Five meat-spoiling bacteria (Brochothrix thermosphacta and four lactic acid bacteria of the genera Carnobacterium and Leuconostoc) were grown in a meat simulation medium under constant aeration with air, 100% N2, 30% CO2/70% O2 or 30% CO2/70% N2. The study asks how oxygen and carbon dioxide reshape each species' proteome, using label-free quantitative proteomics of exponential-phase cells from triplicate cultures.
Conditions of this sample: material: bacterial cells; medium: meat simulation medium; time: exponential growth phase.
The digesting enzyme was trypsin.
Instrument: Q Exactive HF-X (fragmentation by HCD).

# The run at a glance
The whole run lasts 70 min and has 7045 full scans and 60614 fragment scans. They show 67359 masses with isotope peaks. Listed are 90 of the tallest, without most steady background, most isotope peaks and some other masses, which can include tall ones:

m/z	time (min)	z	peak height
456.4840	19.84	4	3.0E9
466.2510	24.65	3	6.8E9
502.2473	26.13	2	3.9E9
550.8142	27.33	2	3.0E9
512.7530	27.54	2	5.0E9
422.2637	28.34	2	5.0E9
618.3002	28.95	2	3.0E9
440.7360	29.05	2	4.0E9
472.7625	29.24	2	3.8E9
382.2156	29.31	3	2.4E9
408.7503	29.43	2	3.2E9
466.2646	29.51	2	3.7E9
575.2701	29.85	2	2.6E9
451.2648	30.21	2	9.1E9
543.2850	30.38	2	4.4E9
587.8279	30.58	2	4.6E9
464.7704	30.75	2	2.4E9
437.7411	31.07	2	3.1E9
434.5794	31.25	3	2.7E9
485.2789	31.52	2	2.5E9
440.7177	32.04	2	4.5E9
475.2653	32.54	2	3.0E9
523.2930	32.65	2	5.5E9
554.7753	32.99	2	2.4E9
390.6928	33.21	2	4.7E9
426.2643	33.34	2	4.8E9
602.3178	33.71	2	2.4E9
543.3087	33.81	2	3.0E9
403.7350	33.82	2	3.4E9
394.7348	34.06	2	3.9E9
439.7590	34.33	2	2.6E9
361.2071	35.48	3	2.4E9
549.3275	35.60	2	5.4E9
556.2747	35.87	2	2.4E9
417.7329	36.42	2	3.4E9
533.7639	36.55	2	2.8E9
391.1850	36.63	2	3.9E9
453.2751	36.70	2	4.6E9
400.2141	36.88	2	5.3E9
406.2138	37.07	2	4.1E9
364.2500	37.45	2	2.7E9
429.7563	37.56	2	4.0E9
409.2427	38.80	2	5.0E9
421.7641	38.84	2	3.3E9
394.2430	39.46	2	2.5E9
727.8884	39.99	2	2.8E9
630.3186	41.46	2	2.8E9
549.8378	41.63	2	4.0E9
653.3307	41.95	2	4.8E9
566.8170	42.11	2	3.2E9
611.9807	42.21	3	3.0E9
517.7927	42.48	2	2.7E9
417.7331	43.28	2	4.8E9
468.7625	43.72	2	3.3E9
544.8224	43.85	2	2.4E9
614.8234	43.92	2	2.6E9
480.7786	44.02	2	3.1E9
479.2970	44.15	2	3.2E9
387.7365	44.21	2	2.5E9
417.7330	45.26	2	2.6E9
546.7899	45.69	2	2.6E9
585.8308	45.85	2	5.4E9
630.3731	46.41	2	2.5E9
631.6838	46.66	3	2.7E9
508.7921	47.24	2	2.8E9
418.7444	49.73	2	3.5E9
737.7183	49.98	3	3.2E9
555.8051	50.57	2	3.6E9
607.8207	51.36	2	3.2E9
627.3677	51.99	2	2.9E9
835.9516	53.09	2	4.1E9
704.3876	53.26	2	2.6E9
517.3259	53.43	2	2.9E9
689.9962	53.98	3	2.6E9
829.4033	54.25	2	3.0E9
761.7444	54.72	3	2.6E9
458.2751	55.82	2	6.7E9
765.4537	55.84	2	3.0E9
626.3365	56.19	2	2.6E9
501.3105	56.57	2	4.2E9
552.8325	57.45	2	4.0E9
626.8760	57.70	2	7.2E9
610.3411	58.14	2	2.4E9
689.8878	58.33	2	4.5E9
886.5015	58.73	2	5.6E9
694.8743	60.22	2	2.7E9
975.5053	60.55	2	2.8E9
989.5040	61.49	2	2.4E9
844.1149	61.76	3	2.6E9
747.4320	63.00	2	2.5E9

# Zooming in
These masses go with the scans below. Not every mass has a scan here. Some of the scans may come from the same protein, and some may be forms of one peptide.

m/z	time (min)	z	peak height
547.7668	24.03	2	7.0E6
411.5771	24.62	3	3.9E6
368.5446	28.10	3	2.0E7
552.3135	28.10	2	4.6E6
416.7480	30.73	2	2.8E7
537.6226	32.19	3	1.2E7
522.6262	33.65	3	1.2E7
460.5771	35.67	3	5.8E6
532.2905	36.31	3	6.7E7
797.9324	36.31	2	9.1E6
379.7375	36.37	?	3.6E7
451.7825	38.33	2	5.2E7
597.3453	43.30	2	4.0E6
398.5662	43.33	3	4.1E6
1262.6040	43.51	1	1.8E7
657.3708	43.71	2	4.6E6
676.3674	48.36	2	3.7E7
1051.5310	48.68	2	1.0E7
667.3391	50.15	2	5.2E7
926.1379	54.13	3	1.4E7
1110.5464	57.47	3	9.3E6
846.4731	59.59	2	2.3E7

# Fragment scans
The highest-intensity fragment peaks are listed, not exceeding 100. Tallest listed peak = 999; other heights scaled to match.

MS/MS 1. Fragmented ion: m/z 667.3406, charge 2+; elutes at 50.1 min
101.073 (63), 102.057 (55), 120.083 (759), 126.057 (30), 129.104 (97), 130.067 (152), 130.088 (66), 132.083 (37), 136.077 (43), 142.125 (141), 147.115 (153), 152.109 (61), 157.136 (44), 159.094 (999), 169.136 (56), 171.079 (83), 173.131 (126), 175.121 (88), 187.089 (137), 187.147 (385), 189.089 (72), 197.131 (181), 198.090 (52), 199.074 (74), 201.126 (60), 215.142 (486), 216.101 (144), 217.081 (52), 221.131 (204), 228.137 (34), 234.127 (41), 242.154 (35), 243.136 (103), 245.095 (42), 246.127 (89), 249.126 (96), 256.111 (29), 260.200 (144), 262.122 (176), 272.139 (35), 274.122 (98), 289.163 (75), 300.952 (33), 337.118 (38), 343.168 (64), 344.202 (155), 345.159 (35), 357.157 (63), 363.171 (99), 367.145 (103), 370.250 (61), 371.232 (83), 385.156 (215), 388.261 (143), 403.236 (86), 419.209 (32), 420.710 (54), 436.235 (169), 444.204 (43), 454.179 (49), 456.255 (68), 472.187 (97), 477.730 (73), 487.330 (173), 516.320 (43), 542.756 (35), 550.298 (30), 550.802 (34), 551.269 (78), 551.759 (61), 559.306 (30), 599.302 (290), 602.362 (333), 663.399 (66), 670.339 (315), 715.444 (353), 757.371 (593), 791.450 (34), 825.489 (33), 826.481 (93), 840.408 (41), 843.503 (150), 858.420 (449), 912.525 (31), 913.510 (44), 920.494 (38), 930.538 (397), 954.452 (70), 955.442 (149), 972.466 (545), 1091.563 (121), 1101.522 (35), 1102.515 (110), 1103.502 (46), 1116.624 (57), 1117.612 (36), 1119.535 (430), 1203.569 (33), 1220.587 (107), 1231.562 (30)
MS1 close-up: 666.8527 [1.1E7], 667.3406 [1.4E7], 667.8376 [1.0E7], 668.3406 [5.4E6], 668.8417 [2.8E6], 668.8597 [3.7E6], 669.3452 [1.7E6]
Explained peaks: {"y1": 175.121, "y2": 289.163, "y3": 436.235, "y4": 599.302, "y5": 670.339, "y6": 757.371, "y7": 858.420, "y8": 972.466, "y9": 1119.535, "y10": 1220.587, "b2": 215.142, "y2-NH3": 272.139, "y3-NH3": 419.209, "y7-H2O": 840.408, "y7-H2O²⁺": 420.710, "y8-H2O": 954.452, "y8-NH3": 955.442, "y8-H2O²⁺": 477.730, "y9-H2O": 1101.522, "y9-NH3": 1102.515, "y9-H2O²⁺": 551.269, "y9-NH3²⁺": 551.759, "b2-H2O": 197.131, "b3-H2O": 344.202, "a2": 187.147, "TS-H2O internal": 171.079, "TS internal": 189.089, "NT-H2O internal": 198.090, "NT internal": 216.101, "TF-CO internal": 221.131, "FN-CO internal": 234.127, "TF internal": 249.126, "FN internal": 262.122, "TFN-H2O internal": 345.159, "TFN internal": 363.171, "Imm-F": 120.083, "Imm-Y": 136.077}
Ranking:
  LTFNTSAYFNR [99%]
Probable second peptide in the scan: ESWSQIDVQLK, charge 2, m/z 666.85; its peaks: y1 147.115, y2 260.200, y3 388.261, y4 487.330, y5 602.362, y6 715.444, y7 843.503, y8 930.538, y9 1116.624

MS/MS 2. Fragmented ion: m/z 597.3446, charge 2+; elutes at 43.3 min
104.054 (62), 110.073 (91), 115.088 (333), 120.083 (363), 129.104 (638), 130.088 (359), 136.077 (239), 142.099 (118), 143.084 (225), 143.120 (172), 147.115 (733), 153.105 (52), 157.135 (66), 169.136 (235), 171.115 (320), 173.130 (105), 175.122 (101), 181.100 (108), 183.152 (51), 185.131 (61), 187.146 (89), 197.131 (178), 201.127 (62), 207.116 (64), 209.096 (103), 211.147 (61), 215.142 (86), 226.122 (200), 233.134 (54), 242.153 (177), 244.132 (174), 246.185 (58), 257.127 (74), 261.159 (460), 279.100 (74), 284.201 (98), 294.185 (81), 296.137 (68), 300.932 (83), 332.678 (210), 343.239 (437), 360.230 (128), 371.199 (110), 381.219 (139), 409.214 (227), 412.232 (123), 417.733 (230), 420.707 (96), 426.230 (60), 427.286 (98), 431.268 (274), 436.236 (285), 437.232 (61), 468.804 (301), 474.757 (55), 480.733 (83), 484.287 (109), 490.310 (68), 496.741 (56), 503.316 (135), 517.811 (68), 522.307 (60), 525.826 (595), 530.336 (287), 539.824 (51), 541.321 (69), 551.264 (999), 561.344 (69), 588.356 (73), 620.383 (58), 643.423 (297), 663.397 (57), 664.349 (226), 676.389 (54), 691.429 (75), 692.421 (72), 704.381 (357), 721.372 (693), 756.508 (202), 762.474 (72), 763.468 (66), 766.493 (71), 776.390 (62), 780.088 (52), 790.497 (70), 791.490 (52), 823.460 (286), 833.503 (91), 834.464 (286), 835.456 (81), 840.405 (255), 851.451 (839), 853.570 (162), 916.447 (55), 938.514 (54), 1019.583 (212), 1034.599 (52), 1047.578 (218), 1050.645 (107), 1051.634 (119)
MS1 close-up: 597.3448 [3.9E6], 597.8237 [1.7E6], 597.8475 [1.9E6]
Explained peaks: {"y1": 147.115, "y2": 246.185, "y3": 343.239, "y4": 490.310, "y8": 938.514, "b5": 541.321, "b6": 704.381, "b7": 851.451, "b7²⁺": 426.230, "b8²⁺": 474.757, "b9": 1047.578, "y1-H2O": 129.104, "y1-NH3": 130.088, "a6": 676.389, "a7": 823.460, "a9": 1019.583, "Imm-F": 120.083, "Imm-Y": 136.077}
Ranking:
  VRDLGYFPVK [99%]

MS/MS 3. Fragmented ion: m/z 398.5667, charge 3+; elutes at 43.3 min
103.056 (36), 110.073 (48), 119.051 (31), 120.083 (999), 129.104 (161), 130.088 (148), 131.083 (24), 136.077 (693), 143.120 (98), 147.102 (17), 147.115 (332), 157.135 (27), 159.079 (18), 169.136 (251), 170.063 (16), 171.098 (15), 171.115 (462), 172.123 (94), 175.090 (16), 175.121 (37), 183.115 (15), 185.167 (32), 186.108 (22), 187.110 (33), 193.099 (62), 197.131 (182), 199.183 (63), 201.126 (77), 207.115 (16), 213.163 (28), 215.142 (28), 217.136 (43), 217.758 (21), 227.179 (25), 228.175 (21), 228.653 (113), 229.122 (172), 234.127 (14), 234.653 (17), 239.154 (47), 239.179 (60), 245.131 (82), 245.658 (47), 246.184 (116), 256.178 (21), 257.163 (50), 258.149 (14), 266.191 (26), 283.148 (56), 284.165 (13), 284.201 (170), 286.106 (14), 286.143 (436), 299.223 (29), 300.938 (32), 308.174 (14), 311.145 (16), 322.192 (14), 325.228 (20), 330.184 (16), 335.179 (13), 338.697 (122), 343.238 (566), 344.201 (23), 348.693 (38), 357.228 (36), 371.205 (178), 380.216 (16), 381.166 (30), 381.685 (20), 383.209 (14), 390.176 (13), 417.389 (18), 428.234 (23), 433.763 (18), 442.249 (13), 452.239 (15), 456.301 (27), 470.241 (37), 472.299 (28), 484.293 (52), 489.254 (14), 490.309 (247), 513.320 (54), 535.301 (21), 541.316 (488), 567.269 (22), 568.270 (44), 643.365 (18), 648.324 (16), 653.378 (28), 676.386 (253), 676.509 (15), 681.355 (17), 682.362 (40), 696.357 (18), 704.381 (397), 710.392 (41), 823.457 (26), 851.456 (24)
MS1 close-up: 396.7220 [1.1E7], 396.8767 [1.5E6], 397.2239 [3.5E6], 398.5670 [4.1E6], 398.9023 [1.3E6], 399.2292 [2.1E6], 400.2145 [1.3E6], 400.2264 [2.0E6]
Same neutral mass as scan 2, at another charge and at about the same time. Recurring here: that scan's b5, b6, b7, y1, y2, y3 and y4.
Explained peaks: {"y1": 147.115, "y2": 246.184, "y3": 343.238, "y3²⁺": 172.123, "y4": 490.309, "y4²⁺": 245.658, "y5": 653.378, "y6": 710.392, "b2": 256.178, "b3": 371.205, "b3²⁺": 186.108, "b4": 484.293, "b5": 541.316, "b6": 704.381, "b7": 851.456, "y1-H2O": 129.104, "y1-NH3": 130.088, "y2-H2O": 228.175, "y3-H2O": 325.228, "y4-H2O": 472.299, "b2-NH3": 239.154, "a4": 456.301, "a5": 513.320, "a6": 676.386, "a7": 823.457, "LG-CO internal": 143.120, "PV-CO internal": 169.136, "LG internal": 171.115, "PV internal": 197.131, "DL-CO internal": 201.126, "FP-CO internal": 217.136, "DL internal": 229.122, "FP internal": 245.131, "YF-CO internal": 283.148, "DLG internal": 286.143, "YF internal": 311.145, "FPV internal": 344.201, "RDLG internal": 442.249, "Imm-F": 120.083, "Imm-Y": 136.077}
Ranking:
  VRDLGYFPVK [99%]

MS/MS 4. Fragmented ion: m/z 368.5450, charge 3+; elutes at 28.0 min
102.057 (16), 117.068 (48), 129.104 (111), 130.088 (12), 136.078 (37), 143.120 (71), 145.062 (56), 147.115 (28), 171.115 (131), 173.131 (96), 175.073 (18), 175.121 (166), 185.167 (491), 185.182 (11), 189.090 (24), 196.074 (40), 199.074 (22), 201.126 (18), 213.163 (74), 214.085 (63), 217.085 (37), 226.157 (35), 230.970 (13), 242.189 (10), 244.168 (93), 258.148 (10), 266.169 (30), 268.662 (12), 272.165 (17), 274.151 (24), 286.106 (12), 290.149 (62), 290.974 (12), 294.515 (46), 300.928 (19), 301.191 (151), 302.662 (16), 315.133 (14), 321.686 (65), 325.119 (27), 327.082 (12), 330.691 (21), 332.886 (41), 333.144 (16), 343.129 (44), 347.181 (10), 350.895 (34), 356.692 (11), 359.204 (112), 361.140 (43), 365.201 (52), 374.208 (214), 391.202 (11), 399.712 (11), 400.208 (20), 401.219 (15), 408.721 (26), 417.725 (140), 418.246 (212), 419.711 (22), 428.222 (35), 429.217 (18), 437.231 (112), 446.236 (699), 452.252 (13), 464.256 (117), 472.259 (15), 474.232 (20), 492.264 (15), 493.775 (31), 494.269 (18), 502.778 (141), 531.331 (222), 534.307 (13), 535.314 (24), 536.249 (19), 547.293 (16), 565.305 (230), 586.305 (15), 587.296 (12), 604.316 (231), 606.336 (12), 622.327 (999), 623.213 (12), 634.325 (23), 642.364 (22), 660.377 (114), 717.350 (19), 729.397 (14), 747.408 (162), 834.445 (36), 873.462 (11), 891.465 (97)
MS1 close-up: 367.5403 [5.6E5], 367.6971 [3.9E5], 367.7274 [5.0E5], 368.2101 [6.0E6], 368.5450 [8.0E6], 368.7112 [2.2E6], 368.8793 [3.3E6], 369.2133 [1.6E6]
Explained peaks: {"y1": 175.121, "y2": 290.149, "y3": 418.246, "y4": 531.331, "y4²⁺": 266.169, "y5": 660.377, "y5²⁺": 330.691, "y6": 747.408, "y6²⁺": 374.208, "y7": 834.445, "y7²⁺": 417.725, "y8": 891.465, "y8²⁺": 446.236, "y9²⁺": 502.778, "b2": 213.163, "y3-NH3": 401.219, "y5-H2O": 642.364, "y5-H2O²⁺": 321.686, "y6-H2O": 729.397, "y6-H2O²⁺": 365.201, "y7-H2O²⁺": 408.721, "y8-H2O²⁺": 437.231, "y9-H2O²⁺": 493.775, "y9-NH3²⁺": 494.269, "a2": 185.167, "a3": 242.189, "GS-CO internal": 117.068, "IG-CO internal": 143.120, "GS internal": 145.062, "IG internal": 171.115, "SS internal": 175.073, "SE-CO internal": 189.090, "SE-H2O internal": 199.074, "SE internal": 217.085, "IGS internal": 258.148, "GSSE internal": 361.140, "Imm-E": 102.057}
Ranking:
  VIGSSEIKDR [99%]

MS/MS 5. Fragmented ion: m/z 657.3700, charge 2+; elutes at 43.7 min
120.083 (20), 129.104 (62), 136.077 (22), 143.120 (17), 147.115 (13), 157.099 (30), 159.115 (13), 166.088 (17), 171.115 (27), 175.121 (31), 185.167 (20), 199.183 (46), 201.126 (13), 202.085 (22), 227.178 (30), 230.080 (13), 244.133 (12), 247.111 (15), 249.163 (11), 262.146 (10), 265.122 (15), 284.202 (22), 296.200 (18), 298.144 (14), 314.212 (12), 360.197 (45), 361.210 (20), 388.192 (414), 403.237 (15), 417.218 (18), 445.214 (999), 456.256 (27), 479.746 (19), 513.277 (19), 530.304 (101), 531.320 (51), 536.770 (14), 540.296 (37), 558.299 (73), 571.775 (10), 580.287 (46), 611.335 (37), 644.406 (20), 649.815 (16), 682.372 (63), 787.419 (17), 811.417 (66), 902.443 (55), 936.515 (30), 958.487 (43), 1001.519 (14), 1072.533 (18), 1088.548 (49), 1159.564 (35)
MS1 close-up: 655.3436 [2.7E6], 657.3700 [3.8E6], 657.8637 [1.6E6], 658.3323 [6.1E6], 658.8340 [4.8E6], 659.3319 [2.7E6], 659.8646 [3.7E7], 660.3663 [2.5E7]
Explained peaks: {"y1": 175.121, "y7": 787.419, "b2": 227.178, "b3": 314.212, "b3-H2O": 296.200, "a2": 199.183}
Ranking:
  ILSVNGNDVINR [90%]

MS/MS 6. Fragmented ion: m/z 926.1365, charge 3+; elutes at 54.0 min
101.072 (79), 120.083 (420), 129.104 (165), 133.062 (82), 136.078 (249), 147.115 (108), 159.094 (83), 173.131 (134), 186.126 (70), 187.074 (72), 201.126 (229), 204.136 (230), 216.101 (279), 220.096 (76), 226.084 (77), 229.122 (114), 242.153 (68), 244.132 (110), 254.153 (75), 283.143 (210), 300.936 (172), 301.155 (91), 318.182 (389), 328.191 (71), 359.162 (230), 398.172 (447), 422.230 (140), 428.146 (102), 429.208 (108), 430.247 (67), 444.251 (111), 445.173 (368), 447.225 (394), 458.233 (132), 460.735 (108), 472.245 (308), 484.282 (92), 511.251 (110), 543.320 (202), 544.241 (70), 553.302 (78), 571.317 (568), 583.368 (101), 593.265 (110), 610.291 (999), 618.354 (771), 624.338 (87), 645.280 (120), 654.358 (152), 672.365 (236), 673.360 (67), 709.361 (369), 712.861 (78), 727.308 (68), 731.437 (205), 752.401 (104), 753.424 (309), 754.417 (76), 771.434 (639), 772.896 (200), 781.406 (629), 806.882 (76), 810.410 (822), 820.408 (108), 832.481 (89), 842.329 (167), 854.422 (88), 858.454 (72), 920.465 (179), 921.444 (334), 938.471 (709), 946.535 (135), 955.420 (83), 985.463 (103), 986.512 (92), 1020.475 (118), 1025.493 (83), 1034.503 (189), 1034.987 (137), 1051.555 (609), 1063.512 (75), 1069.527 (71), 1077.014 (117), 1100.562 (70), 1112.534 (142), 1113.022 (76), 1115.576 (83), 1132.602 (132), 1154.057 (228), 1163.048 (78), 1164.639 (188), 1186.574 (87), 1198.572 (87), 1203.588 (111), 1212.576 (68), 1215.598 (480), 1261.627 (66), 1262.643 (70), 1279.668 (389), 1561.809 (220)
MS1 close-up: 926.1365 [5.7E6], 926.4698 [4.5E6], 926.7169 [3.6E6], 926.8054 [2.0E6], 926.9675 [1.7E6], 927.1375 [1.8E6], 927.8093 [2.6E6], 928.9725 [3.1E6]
Explained peaks: {"y1": 147.115, "y2": 204.136, "y3": 318.182, "y4": 447.225, "y5": 610.291, "y6": 709.361, "y7": 810.410, "y8": 938.471, "y9": 1051.555, "y10": 1164.639, "y11": 1279.668, "y14": 1561.809, "y14²⁺": 781.406, "b2": 244.132, "b3": 359.162, "b4": 472.245, "b5": 571.317, "b6": 672.365, "b7": 771.434, "b10": 1100.562, "b11": 1215.598, "b15²⁺": 806.882, "y1-H2O": 129.104, "y2-H2O": 186.126, "y3-NH3": 301.155, "y5-NH3": 593.265, "y8-NH3": 921.444, "y8-H2O²⁺": 460.735, "y11-NH3": 1262.643, "y14-NH3²⁺": 772.896, "b5-H2O": 553.302, "b6-H2O": 654.358, "b7-H2O": 753.424, "b11-NH3": 1198.572, "b16-H2O²⁺": 854.422, "a4": 444.251, "a5": 543.320, "p-NH3³⁺": 920.465, "VT-CO internal": 173.131, "VT internal": 201.126, "SQ internal": 216.101, "DI internal": 229.122, "LQ internal": 242.153, "PGQ internal": 283.143, "DIV internal": 328.191, "DPGQ internal": 398.172, "SQND internal": 445.173, "Imm-Q": 101.072, "Imm-Y": 136.078}
Ranking:
  DKDIVTVSQNDPGQDLLQTVYENGK [99%]

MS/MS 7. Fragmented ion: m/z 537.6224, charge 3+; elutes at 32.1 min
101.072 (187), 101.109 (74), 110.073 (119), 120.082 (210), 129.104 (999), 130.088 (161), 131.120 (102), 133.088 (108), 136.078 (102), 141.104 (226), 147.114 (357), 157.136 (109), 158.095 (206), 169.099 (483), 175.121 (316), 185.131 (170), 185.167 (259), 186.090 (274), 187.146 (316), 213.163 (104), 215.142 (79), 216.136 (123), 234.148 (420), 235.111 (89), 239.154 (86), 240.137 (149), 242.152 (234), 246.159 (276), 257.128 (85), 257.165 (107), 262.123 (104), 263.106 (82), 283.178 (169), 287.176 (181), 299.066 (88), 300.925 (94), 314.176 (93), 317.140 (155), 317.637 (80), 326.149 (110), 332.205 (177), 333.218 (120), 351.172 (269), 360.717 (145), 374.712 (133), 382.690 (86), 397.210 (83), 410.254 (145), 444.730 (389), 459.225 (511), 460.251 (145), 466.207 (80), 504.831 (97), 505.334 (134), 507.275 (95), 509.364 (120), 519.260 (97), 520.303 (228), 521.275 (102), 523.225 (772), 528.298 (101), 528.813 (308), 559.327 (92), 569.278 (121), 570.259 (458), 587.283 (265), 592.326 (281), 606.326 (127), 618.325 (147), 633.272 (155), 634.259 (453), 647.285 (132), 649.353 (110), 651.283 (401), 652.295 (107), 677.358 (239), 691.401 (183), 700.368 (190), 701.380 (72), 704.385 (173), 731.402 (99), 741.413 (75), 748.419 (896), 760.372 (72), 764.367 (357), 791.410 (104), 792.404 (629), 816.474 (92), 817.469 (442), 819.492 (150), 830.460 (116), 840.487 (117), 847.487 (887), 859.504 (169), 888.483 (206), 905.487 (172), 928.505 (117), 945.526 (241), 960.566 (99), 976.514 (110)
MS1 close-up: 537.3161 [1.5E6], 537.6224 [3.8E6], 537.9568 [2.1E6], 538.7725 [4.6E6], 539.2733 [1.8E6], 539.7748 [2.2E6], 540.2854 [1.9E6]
Explained peaks: {"y1": 147.114, "y3": 351.172, "y4": 466.207, "y5": 523.225, "y6": 651.283, "y6²⁺": 326.149, "y7": 764.367, "y7²⁺": 382.690, "b2": 213.163, "b5": 592.326, "b6": 691.401, "b7": 748.419, "b7²⁺": 374.712, "b8": 847.487, "b9": 960.566, "y1-H2O": 129.104, "y1-NH3": 130.088, "y3-CH4SO": 287.176, "y5-CH4SO": 459.225, "y6-CH4SO": 587.283, "y6-H2O": 633.272, "y6-NH3": 634.259, "y6-H2O²⁺": 317.140, "y6-NH3²⁺": 317.637, "y7-CH4SO": 700.368, "b8-NH3": 830.460, "a2": 185.167, "a8": 819.492, "Imm-Q": 101.072, "Imm-K": 101.109, "Imm-H": 110.073}
Ranking:
  VLQHNVGVIQGDGM(ox)K [99%]

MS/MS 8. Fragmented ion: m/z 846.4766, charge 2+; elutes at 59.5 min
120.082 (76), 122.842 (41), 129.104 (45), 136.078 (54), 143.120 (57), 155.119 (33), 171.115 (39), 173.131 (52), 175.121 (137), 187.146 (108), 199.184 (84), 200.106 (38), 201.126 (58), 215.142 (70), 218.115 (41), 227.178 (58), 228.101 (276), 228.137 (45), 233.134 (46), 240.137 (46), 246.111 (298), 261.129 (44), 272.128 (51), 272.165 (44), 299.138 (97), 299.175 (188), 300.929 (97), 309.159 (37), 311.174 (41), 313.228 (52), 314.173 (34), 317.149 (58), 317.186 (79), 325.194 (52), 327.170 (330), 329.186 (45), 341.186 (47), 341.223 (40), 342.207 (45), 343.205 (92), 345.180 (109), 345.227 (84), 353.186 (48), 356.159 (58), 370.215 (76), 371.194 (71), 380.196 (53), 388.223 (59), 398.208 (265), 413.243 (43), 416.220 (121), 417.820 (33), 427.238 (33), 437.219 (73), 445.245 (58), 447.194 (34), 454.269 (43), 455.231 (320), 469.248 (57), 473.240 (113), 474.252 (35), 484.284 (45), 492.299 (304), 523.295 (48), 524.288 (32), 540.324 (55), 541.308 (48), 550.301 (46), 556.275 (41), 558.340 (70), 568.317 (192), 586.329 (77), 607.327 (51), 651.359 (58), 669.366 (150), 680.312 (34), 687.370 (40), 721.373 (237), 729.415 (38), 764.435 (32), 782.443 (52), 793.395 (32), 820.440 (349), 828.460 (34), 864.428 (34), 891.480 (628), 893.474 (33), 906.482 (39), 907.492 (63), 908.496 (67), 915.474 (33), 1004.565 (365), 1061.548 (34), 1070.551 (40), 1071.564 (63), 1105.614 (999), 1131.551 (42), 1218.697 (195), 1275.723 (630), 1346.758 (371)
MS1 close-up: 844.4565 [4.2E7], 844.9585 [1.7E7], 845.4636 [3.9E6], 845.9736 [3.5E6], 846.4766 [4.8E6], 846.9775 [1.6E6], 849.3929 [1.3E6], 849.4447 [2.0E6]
Explained peaks: {"y1": 175.121, "y3": 345.227, "y4": 492.299, "y5": 607.327, "y6": 721.373, "y7": 820.440, "y8": 891.480, "y9": 1004.565, "y10": 1105.614, "y11": 1218.697, "y12": 1275.723, "y13": 1346.758, "b3": 246.111, "b4": 345.180, "b5": 416.220, "b6": 473.240, "b7": 586.329, "b8": 687.370, "b3-H2O": 228.101, "b4-H2O": 327.170, "b5-H2O": 398.208, "b6-H2O": 455.231, "b7-H2O": 568.317, "b8-H2O": 669.366, "b9-H2O": 782.443, "a3": 218.115, "a4": 317.186, "a5": 388.223, "a6": 445.245, "VA-CO internal": 143.120, "VA internal": 171.115, "TV-CO internal": 173.131, "IT-CO internal": 187.146, "TV internal": 201.126, "IT internal": 215.142, "VAG internal": 228.137, "TVA internal": 272.165, "GTVA internal": 329.186, "VAGI internal": 341.223, "Imm-F": 120.082}
Ranking:
  SGTVAGITLAVNDFGLR isolated at M+1 [99%]

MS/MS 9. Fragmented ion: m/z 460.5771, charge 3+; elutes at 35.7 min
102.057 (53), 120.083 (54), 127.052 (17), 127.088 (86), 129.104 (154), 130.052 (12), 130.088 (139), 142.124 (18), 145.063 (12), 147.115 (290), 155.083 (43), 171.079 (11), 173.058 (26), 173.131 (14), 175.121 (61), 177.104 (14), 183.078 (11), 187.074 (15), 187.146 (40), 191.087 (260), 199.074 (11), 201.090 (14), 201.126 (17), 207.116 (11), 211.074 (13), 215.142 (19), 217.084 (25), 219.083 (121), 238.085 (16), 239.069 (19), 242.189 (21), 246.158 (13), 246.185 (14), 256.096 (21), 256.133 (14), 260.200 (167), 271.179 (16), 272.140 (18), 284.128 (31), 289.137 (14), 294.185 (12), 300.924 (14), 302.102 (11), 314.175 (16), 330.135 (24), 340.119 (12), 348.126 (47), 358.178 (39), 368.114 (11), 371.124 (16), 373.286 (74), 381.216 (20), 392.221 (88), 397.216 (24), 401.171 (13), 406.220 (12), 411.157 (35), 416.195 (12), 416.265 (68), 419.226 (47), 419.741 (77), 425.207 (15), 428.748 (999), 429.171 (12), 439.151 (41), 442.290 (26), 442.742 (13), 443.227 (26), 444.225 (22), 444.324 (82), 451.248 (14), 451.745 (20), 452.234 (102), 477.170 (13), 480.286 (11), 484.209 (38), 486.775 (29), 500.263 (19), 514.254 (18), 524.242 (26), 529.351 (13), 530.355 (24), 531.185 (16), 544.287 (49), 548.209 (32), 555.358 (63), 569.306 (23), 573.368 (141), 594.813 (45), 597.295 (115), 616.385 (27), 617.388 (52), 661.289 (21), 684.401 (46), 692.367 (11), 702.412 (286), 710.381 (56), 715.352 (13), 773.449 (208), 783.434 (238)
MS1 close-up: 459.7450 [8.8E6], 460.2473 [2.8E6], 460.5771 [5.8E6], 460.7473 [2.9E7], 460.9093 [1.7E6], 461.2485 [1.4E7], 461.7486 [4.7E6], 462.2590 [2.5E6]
Explained peaks: no assignments
Ranking: none found

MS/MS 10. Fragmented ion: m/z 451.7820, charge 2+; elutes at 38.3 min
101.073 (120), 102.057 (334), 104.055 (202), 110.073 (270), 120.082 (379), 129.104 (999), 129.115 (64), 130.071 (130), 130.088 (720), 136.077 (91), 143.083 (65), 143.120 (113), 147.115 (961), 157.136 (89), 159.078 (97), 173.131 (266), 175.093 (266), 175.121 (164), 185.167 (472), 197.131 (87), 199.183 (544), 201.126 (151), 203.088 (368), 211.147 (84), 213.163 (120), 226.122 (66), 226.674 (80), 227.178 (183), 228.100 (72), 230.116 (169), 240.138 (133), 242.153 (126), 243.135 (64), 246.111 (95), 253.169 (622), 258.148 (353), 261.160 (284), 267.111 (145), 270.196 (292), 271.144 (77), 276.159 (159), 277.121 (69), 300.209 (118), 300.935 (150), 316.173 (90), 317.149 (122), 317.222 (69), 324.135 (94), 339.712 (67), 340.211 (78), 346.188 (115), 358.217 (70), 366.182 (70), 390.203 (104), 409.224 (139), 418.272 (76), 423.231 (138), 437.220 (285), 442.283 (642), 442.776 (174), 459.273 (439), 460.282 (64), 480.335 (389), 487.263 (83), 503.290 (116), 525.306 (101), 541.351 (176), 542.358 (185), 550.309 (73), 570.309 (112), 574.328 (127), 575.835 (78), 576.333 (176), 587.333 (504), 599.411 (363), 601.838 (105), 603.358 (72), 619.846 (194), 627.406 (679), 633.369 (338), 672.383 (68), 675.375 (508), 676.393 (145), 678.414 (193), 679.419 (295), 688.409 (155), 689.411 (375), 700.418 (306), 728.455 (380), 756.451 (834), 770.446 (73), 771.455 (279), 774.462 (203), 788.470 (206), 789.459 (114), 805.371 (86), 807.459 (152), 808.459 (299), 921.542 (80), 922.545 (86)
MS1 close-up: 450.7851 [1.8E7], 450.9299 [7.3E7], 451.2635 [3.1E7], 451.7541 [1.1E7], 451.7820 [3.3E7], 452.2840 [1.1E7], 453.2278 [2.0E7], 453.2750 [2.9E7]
Explained peaks: {"y1": 147.115, "y2": 276.159, "y3": 423.231, "y5": 633.369, "b2": 270.196, "b4": 480.335, "b5": 627.406, "b6": 756.451, "y1-H2O": 129.104, "y1-NH3": 130.088, "y2-H2O": 258.148, "y6-H2O": 771.455, "b2-NH3": 253.169, "a5": 599.411, "a6": 728.455, "p-H2O²⁺": 442.776, "PLF internal": 358.217, "PLFE internal": 487.263, "Imm-E": 102.057, "Imm-F": 120.082, "Imm-R": 129.115}
Ranking:
  LRPLFEK [98%]
Probable second peptide in the scan: ISTGAIEHVPVAR, charge 3, m/z 450.60; its peaks: y1 175.121, b2 201.126, y4 442.283, y5 541.351, y6 678.414, y7 807.459

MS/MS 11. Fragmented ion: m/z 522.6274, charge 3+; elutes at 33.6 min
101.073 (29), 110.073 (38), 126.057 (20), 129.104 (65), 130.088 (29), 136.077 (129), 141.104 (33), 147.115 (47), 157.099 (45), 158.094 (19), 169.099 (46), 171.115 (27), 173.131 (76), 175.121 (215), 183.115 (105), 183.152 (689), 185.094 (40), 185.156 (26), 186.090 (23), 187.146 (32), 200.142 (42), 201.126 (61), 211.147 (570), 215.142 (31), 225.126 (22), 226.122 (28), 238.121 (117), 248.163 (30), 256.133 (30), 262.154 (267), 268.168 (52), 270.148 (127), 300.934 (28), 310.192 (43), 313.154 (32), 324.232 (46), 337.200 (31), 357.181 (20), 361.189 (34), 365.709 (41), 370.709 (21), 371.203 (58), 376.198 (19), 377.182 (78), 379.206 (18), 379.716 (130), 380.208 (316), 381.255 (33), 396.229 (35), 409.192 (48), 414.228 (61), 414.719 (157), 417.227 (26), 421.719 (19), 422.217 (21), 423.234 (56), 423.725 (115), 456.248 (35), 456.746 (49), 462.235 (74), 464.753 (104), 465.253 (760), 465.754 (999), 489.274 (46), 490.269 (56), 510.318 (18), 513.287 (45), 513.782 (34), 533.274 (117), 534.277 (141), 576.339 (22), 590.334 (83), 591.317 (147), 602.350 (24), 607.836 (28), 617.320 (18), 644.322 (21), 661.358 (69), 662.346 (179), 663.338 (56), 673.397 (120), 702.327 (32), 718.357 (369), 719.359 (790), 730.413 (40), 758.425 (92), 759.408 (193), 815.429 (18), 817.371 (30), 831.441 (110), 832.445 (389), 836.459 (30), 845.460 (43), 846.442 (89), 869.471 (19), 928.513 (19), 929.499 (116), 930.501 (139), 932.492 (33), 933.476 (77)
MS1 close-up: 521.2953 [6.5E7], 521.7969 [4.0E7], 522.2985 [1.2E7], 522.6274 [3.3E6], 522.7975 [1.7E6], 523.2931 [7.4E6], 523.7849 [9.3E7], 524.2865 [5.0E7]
Explained peaks: {"y1": 147.115, "y2": 248.163, "y5": 576.339, "y6": 673.397, "y6²⁺": 337.200, "y7": 836.459, "y10²⁺": 607.836, "b2": 215.142, "b5": 602.350, "b6": 730.413, "b6²⁺": 365.709, "y1-H2O": 129.104, "y1-NH3": 130.088, "a2": 187.146, "Imm-Q": 101.073, "Imm-H": 110.073, "Imm-Y": 136.077}
Ranking:
  LTHHLQYPTNITK [90%]
Probable second peptide in the scan: LPIGQATADR, charge 2, m/z 521.29; its peaks: y1 175.121, b2 211.147, b3 324.232, y3 361.189, b4 381.255, y4 462.235, y5 533.274, y7 718.357, y8 831.441

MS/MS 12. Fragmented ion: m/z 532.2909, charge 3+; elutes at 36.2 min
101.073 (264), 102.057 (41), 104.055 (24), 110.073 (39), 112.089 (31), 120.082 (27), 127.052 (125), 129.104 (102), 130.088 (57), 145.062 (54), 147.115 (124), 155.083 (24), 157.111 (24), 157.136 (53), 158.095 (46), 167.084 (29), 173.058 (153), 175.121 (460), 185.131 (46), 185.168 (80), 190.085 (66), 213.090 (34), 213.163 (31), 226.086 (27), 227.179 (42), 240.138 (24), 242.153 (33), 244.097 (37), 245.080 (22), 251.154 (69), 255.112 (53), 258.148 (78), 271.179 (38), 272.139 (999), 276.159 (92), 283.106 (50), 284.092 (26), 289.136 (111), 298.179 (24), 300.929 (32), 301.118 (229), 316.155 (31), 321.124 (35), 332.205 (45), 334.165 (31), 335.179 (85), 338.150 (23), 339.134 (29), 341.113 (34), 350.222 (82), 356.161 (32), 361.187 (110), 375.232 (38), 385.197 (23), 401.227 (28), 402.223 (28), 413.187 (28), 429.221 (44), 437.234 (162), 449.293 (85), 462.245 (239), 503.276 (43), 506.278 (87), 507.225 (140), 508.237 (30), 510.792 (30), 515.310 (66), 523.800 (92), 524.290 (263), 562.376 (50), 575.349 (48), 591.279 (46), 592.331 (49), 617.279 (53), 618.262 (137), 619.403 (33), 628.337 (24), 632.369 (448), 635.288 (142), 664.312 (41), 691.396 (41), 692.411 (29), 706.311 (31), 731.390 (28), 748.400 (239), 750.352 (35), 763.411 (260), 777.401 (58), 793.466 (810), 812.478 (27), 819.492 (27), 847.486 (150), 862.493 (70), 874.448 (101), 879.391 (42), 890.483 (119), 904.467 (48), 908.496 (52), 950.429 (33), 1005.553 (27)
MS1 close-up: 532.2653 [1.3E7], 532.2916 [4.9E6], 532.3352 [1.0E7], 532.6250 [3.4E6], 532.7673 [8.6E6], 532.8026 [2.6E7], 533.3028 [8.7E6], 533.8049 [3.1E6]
Against scan 7, the neutral mass is about 15.99 Da lighter. The peaks in common include that scan's b2, b5, b6, b8 and y1. Moved by the same mass: that scan's y3 to 335.179, y5 to 507.225, y6 to 635.288.
Explained peaks: {"y1": 147.115, "y3": 335.179, "y5": 507.225, "y6": 635.288, "y9": 904.467, "y14²⁺": 748.400, "b2": 213.163, "b5": 592.331, "b6": 691.396, "b8": 847.486, "y1-H2O": 129.104, "y1-NH3": 130.088, "y6-H2O": 617.279, "y6-NH3": 618.262, "b7-NH3": 731.390, "a2": 185.168, "a8": 819.492, "Imm-Q": 101.073, "Imm-M": 104.055, "Imm-H": 110.073}
Ranking:
  VLQHNVGVIQGDGMK [99%]
Probable second peptide in the scan: LAEEDPSFR, charge 2, m/z 532.26; its peaks: y1 175.121, b2 185.131, y4 506.278, y6 750.352, y7 879.391, y8 950.429

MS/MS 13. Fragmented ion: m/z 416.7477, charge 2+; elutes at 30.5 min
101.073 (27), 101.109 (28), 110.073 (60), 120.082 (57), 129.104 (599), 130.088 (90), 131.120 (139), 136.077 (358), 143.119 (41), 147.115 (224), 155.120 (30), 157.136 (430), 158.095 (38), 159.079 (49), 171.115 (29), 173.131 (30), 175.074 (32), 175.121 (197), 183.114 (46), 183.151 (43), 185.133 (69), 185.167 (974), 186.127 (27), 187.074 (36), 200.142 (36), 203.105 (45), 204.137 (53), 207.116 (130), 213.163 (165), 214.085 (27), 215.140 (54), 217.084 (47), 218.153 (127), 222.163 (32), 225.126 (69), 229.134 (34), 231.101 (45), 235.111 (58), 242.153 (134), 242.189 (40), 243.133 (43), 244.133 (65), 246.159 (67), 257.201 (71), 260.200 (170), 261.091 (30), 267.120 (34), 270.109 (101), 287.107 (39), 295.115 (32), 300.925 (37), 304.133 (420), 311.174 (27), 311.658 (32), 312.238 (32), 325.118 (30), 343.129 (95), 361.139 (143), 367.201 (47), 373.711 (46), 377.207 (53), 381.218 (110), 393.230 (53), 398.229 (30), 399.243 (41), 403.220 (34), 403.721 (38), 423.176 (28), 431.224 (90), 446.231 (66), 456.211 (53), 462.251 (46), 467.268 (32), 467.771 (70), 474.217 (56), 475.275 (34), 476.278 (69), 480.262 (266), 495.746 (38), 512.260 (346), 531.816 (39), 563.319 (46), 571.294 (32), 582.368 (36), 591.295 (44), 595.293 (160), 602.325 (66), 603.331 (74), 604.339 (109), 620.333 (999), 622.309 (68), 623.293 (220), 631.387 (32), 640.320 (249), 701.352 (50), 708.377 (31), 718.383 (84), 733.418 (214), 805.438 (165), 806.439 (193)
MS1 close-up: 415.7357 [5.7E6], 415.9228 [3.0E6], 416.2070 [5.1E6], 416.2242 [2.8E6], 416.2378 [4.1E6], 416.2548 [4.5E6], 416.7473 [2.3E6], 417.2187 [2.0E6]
Relative to scan 4, the neutral mass is about 271.13 Da lighter. Recurring here: that scan's b2. Moved by the same mass: that scan's y3 to 147.115 (y1 here), y4 to 260.200 (y2 here), y6 to 476.278 (y4 here), y8 to 620.333 (y6 here).
Explained peaks: {"y1": 147.115, "y2": 260.200, "y4": 476.278, "y6": 620.333, "y7": 733.418, "b2": 213.163, "y1-H2O": 129.104, "y1-NH3": 130.088, "y6-H2O": 602.325, "a2": 185.167, "a3": 242.189, "GSSE internal": 361.139, "Imm-K": 101.109}
Ranking:
  VIGSSEIK [80%]

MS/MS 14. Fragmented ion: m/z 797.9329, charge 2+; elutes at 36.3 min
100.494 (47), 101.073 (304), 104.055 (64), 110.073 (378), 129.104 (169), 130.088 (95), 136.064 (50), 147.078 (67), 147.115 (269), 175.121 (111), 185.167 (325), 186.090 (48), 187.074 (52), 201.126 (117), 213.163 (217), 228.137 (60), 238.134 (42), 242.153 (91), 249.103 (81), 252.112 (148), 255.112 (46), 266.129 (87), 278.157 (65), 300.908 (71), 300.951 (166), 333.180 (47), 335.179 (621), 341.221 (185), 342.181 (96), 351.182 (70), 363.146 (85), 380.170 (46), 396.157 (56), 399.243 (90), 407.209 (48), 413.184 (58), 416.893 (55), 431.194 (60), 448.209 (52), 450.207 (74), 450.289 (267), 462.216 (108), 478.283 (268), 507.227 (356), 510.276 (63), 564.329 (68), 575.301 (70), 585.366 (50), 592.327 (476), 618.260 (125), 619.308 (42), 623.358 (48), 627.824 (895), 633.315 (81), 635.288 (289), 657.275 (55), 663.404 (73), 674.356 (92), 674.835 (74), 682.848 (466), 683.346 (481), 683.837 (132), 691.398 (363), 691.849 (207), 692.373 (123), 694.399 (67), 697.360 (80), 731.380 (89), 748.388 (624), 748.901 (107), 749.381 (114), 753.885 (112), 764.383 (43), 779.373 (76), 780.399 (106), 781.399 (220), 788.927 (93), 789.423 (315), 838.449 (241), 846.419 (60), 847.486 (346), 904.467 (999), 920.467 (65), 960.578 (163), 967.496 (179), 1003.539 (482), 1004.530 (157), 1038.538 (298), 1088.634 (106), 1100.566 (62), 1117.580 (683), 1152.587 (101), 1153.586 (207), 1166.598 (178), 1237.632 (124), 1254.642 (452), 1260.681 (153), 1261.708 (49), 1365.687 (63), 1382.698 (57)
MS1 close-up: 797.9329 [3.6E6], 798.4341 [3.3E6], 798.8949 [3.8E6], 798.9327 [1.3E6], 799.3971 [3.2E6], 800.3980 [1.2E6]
Same neutral mass as scan 12, in a different charge state and at about the same time. Recurring here: scan 12's b6, b8, y1, y3, y5, y6, y9 and y14²⁺.
Explained peaks: {"y1": 147.115, "y2": 278.157, "y3": 335.179, "y4": 450.207, "y5": 507.227, "y6": 635.288, "y9": 904.467, "y10": 1003.539, "y11": 1117.580, "y12": 1254.642, "y12²⁺": 627.824, "y13": 1382.698, "y13²⁺": 691.849, "y14²⁺": 748.388, "b2": 213.163, "b3": 341.221, "b4": 478.283, "b5": 592.327, "b6": 691.398, "b8": 847.486, "b9": 960.578, "b10": 1088.634, "b12": 1260.681, "y1-H2O": 129.104, "y1-NH3": 130.088, "y6-NH3": 618.260, "y11-NH3": 1100.566, "y12-NH3²⁺": 619.308, "y13-NH3": 1365.687, "y13-H2O²⁺": 682.848, "y13-NH3²⁺": 683.346, "b5-NH3": 575.301, "b11-H2O²⁺": 564.329, "a2": 185.167, "a4": 450.289, "a6": 663.404, "p-H2O²⁺": 788.927, "p-NH3²⁺": 789.423, "QG internal": 186.090, "QH-CO internal": 238.134, "LQ internal": 242.153, "HN internal": 252.112, "QH internal": 266.129, "HNV internal": 351.182, "QHN internal": 380.170, "Imm-Q": 101.073, "Imm-M": 104.055, "Imm-H": 110.073}
Ranking:
  VLQHNVGVIQGDGMK [99%]

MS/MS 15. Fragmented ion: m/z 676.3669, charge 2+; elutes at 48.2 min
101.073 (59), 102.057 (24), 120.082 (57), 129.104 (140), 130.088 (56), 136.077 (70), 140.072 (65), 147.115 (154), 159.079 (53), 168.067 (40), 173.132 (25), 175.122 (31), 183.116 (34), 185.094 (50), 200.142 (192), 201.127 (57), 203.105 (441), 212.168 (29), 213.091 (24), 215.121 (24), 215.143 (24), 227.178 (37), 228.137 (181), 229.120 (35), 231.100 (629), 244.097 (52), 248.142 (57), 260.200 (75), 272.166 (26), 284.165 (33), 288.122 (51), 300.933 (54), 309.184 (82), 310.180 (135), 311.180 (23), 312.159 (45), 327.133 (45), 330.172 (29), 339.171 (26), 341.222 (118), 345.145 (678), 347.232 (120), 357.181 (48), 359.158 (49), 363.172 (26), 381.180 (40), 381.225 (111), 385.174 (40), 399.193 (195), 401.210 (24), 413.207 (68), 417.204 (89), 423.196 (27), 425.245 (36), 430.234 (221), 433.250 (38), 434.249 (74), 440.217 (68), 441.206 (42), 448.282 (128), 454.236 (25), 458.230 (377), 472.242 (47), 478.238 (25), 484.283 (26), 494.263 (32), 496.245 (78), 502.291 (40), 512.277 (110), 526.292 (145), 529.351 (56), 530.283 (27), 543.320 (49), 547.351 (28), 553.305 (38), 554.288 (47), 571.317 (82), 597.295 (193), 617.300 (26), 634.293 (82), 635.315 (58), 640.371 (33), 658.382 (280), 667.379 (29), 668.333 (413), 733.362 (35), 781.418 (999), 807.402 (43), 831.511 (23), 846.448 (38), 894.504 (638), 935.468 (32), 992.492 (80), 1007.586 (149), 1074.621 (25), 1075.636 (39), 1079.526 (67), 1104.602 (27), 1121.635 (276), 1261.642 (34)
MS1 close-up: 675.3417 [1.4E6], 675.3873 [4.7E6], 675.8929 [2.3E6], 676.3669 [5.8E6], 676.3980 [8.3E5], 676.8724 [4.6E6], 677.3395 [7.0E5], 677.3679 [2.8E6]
Explained peaks: {"y1": 147.115, "y2": 310.180, "y4": 496.245, "y5": 597.295, "y6": 668.333, "y7": 781.418, "y8": 894.504, "y9": 1007.586, "y10": 1121.635, "b2": 231.100, "b3": 345.145, "b4": 458.230, "b5": 571.317, "y1-H2O": 129.104, "y1-NH3": 130.088, "y4-H2O": 478.238, "y10-NH3": 1104.602, "b2-H2O": 213.091, "b3-H2O": 327.133, "b4-H2O": 440.217, "b4-NH3": 441.206, "b5-H2O": 553.305, "b5-NH3": 554.288, "b6-NH3": 667.379, "a2": 203.105, "a4": 430.234, "a5": 543.320, "NL-CO internal": 200.142, "LI internal": 227.178, "NL internal": 228.137, "EN internal": 244.097, "ATD internal": 288.122, "ENL-H2O internal": 339.171, "NLI internal": 341.222, "ENL internal": 357.181, "ATDA internal": 359.158, "LATD internal": 401.210, "Imm-E": 102.057, "Imm-Y": 136.077}
Ranking:
  TENLILATDAYK [99%]

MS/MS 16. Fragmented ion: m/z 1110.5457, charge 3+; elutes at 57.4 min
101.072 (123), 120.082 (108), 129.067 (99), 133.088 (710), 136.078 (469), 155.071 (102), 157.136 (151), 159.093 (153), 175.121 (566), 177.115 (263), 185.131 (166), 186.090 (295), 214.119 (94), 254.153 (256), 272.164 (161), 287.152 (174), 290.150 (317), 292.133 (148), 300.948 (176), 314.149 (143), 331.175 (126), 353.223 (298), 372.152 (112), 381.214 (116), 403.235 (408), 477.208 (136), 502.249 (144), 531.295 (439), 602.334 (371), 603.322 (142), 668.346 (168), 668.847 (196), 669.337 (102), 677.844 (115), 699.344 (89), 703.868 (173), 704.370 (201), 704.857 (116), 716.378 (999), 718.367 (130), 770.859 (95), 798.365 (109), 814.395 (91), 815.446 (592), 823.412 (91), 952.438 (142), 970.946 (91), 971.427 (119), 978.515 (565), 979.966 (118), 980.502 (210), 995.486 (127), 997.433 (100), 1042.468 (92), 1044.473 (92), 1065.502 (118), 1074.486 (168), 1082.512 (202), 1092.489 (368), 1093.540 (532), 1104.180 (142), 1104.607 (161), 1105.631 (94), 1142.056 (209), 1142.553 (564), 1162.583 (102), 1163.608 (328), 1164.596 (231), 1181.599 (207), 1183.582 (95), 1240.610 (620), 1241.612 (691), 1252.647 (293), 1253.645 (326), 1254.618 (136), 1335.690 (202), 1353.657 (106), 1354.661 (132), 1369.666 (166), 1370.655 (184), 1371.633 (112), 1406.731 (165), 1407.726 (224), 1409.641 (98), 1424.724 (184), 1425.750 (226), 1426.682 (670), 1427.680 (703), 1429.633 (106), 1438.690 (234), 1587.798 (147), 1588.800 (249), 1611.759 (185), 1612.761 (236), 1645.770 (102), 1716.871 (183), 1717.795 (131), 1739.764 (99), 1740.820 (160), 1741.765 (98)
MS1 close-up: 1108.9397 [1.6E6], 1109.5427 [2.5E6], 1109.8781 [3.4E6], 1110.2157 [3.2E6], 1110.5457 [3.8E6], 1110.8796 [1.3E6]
Explained peaks: {"y1": 175.121, "y2": 290.150, "y3": 403.235, "y4": 531.295, "y5": 602.334, "y6": 716.378, "y7": 815.446, "y8": 978.515, "y9": 1093.540, "y10": 1240.610, "y11": 1369.666, "y12": 1426.682, "y14": 1611.759, "b2": 185.131, "b3": 272.164, "b11": 1181.599, "b12": 1252.647, "b14": 1424.724, "b15": 1587.798, "y6-NH3": 699.344, "y12-NH3": 1409.641, "b3-H2O": 254.153, "b4-H2O": 353.223, "b11-H2O": 1163.608, "b13-H2O": 1335.690, "b13-H2O²⁺": 668.346, "b14-H2O": 1406.731, "b14-H2O²⁺": 703.868, "a2": 157.136, "GA internal": 129.067, "GQ internal": 186.090, "VN internal": 214.119, "AYG internal": 292.133, "NAQ internal": 314.149, "Imm-Q": 101.072, "Imm-F": 120.082, "Imm-Y": 136.078, "Imm-W": 159.093, "b13-H2O²⁺ isotope": 668.847, "b14-H2O²⁺ isotope": 704.370, "y10 isotope": 1241.612, "b12 isotope": 1253.645, "b14-H2O isotope": 1407.726, "y12 isotope": 1427.680, "b15 isotope": 1588.800, "y14 isotope": 1612.761}
Ranking:
  ALSVWATEHSVATAYGAGQGEFDYVNAQLDR isolated at M+3 [90%]
  ALSVWATEHSVATAYGAGQ(deam)GEFDYVNAQLDR isolated at M+2 [5%]

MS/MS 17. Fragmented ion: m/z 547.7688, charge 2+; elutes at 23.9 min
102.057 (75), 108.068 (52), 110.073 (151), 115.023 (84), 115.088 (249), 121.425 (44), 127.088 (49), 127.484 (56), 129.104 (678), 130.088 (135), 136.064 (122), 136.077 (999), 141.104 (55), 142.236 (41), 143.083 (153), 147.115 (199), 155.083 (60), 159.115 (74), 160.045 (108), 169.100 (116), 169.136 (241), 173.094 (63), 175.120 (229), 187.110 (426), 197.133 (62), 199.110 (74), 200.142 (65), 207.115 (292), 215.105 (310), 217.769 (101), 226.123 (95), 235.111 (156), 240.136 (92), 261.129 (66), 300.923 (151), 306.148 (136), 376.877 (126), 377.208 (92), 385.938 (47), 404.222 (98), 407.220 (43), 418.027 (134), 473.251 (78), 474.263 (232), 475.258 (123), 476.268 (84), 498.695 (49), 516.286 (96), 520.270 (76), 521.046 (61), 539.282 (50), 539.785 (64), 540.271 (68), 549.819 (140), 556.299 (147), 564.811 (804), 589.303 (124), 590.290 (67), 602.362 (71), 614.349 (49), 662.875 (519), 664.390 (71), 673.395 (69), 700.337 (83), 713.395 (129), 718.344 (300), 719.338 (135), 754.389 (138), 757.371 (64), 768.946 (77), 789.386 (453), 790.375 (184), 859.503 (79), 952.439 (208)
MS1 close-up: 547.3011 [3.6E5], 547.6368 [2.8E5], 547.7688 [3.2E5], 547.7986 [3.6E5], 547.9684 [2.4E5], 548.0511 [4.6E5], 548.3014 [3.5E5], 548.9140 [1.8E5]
Explained peaks: {"y1": 147.115, "y4": 404.222, "y5": 475.258, "y6": 589.303, "y7": 718.344, "y8": 789.386, "y9": 952.439, "b2": 143.083, "b3": 306.148, "y1-H2O": 129.104, "y1-NH3": 130.088, "y7-H2O": 700.337, "a2": 115.088, "Imm-E": 102.057, "Imm-Y": 136.077}
Ranking:
  AAYAENAAGEK [95%]

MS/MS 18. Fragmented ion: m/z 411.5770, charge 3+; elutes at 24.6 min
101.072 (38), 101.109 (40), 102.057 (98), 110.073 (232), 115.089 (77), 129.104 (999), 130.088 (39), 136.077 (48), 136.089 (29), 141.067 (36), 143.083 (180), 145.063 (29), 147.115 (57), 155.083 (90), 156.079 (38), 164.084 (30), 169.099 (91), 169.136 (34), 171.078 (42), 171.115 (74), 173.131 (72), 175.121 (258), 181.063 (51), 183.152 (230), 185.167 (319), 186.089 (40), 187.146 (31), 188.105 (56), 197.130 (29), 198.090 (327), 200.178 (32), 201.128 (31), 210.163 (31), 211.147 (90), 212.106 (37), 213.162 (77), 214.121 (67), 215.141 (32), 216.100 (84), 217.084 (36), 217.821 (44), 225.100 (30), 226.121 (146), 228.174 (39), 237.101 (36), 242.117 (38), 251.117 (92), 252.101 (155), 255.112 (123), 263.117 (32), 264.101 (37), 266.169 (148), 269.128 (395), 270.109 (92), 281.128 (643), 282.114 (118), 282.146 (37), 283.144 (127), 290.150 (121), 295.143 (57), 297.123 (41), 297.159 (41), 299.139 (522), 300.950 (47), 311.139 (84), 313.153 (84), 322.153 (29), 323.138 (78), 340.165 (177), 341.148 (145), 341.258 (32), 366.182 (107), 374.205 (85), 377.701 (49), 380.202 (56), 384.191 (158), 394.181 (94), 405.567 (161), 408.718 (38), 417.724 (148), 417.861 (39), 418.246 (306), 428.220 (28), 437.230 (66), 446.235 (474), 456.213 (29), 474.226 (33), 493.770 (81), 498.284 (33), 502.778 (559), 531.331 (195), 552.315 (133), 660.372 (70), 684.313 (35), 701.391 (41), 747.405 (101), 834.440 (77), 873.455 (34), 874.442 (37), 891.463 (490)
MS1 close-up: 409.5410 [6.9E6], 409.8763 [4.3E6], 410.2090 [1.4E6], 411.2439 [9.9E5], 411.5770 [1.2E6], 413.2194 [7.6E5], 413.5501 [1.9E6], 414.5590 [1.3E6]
Explained peaks: {"y1": 175.121, "y2": 290.150, "y3": 418.246, "y4": 531.331, "y4²⁺": 266.169, "y5": 660.372, "y6": 747.405, "y6²⁺": 374.205, "y7": 834.440, "y7²⁺": 417.724, "y8": 891.463, "y8²⁺": 446.235, "y9²⁺": 502.778, "y10²⁺": 552.315, "b2": 228.174, "b3": 341.258, "b7": 701.391, "y7-H2O²⁺": 408.718, "y8-H2O": 873.455, "y8-NH3": 874.442, "y8-H2O²⁺": 437.230, "y9-H2O²⁺": 493.770, "b2-H2O": 210.163, "b2-NH3": 211.147, "a1": 101.109, "a2": 200.178, "p-NH3³⁺": 405.567, "Imm-E": 102.057}
Ranking:
  KVIGSSEIKDR isolated at M+1 [99%]

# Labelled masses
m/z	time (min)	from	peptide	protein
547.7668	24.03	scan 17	AAYAENAAGEK	Nicotinamide phosphoribosyltransferase (A0A9Q3SUI8)
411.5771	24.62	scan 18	KVIGSSEIKDR isolated at M+1	Nicotinamide phosphoribosyltransferase (A0A9Q3SUI8)
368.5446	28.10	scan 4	VIGSSEIKDR	Nicotinamide phosphoribosyltransferase (A0A9Q3SUI8)
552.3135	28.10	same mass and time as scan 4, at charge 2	VIGSSEIKDR	Nicotinamide phosphoribosyltransferase (A0A9Q3SUI8)
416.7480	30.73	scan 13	VIGSSEIK (uncertain)	Nicotinamide phosphoribosyltransferase (A0A9Q3SUI8), if the peptide is right
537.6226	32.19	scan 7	VLQHNVGVIQGDGM(ox)K	Nicotinamide phosphoribosyltransferase (A0A9Q3SUI8)
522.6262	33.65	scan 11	LTHHLQYPTNITK	Nicotinamide phosphoribosyltransferase (A0A9Q3SUI8)
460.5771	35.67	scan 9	not assigned	-
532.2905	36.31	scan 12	VLQHNVGVIQGDGMK	Nicotinamide phosphoribosyltransferase (A0A9Q3SUI8)
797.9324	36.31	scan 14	VLQHNVGVIQGDGMK	Nicotinamide phosphoribosyltransferase (A0A9Q3SUI8)
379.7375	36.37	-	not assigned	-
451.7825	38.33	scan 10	LRPLFEK	Nicotinamide phosphoribosyltransferase (A0A9Q3SUI8)
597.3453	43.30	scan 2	VRDLGYFPVK	Nicotinamide phosphoribosyltransferase (A0A9Q3SUI8)
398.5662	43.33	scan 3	VRDLGYFPVK	Nicotinamide phosphoribosyltransferase (A0A9Q3SUI8)
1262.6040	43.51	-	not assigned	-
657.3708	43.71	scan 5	ILSVNGNDVINR	Nicotinamide phosphoribosyltransferase (A0A9Q3SUI8)
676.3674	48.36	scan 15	TENLILATDAYK	Nicotinamide phosphoribosyltransferase (A0A9Q3SUI8)
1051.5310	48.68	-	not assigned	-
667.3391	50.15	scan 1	LTFNTSAYFNR	Nicotinamide phosphoribosyltransferase (A0A9Q3SUI8)
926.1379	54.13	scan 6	DKDIVTVSQNDPGQDLLQTVYENGK	Nicotinamide phosphoribosyltransferase (A0A9Q3SUI8)
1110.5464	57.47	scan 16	ALSVWATEHSVATAYGAGQGEFDYVNAQLDR isolated at M+3	Nicotinamide phosphoribosyltransferase (A0A9Q3SUI8)
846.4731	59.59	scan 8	SGTVAGITLAVNDFGLR isolated at M+1	Nicotinamide phosphoribosyltransferase (A0A9Q3SUI8)

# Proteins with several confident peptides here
- Scans 1, 2, 3, 4, 5, 6, 7, 8, 10, 11, 12, 14, 15, 16, 17 and 18: 13 peptides of Nicotinamide phosphoribosyltransferase (KIJ12_02115, A0A9Q3SUI8). These scans cover residues 2-26, 73-83, 89-98, 155-178, 219-249, 271-281, 324-338, 383-393 and 419-455 of its 458 residues. Scan 13 may belong here too.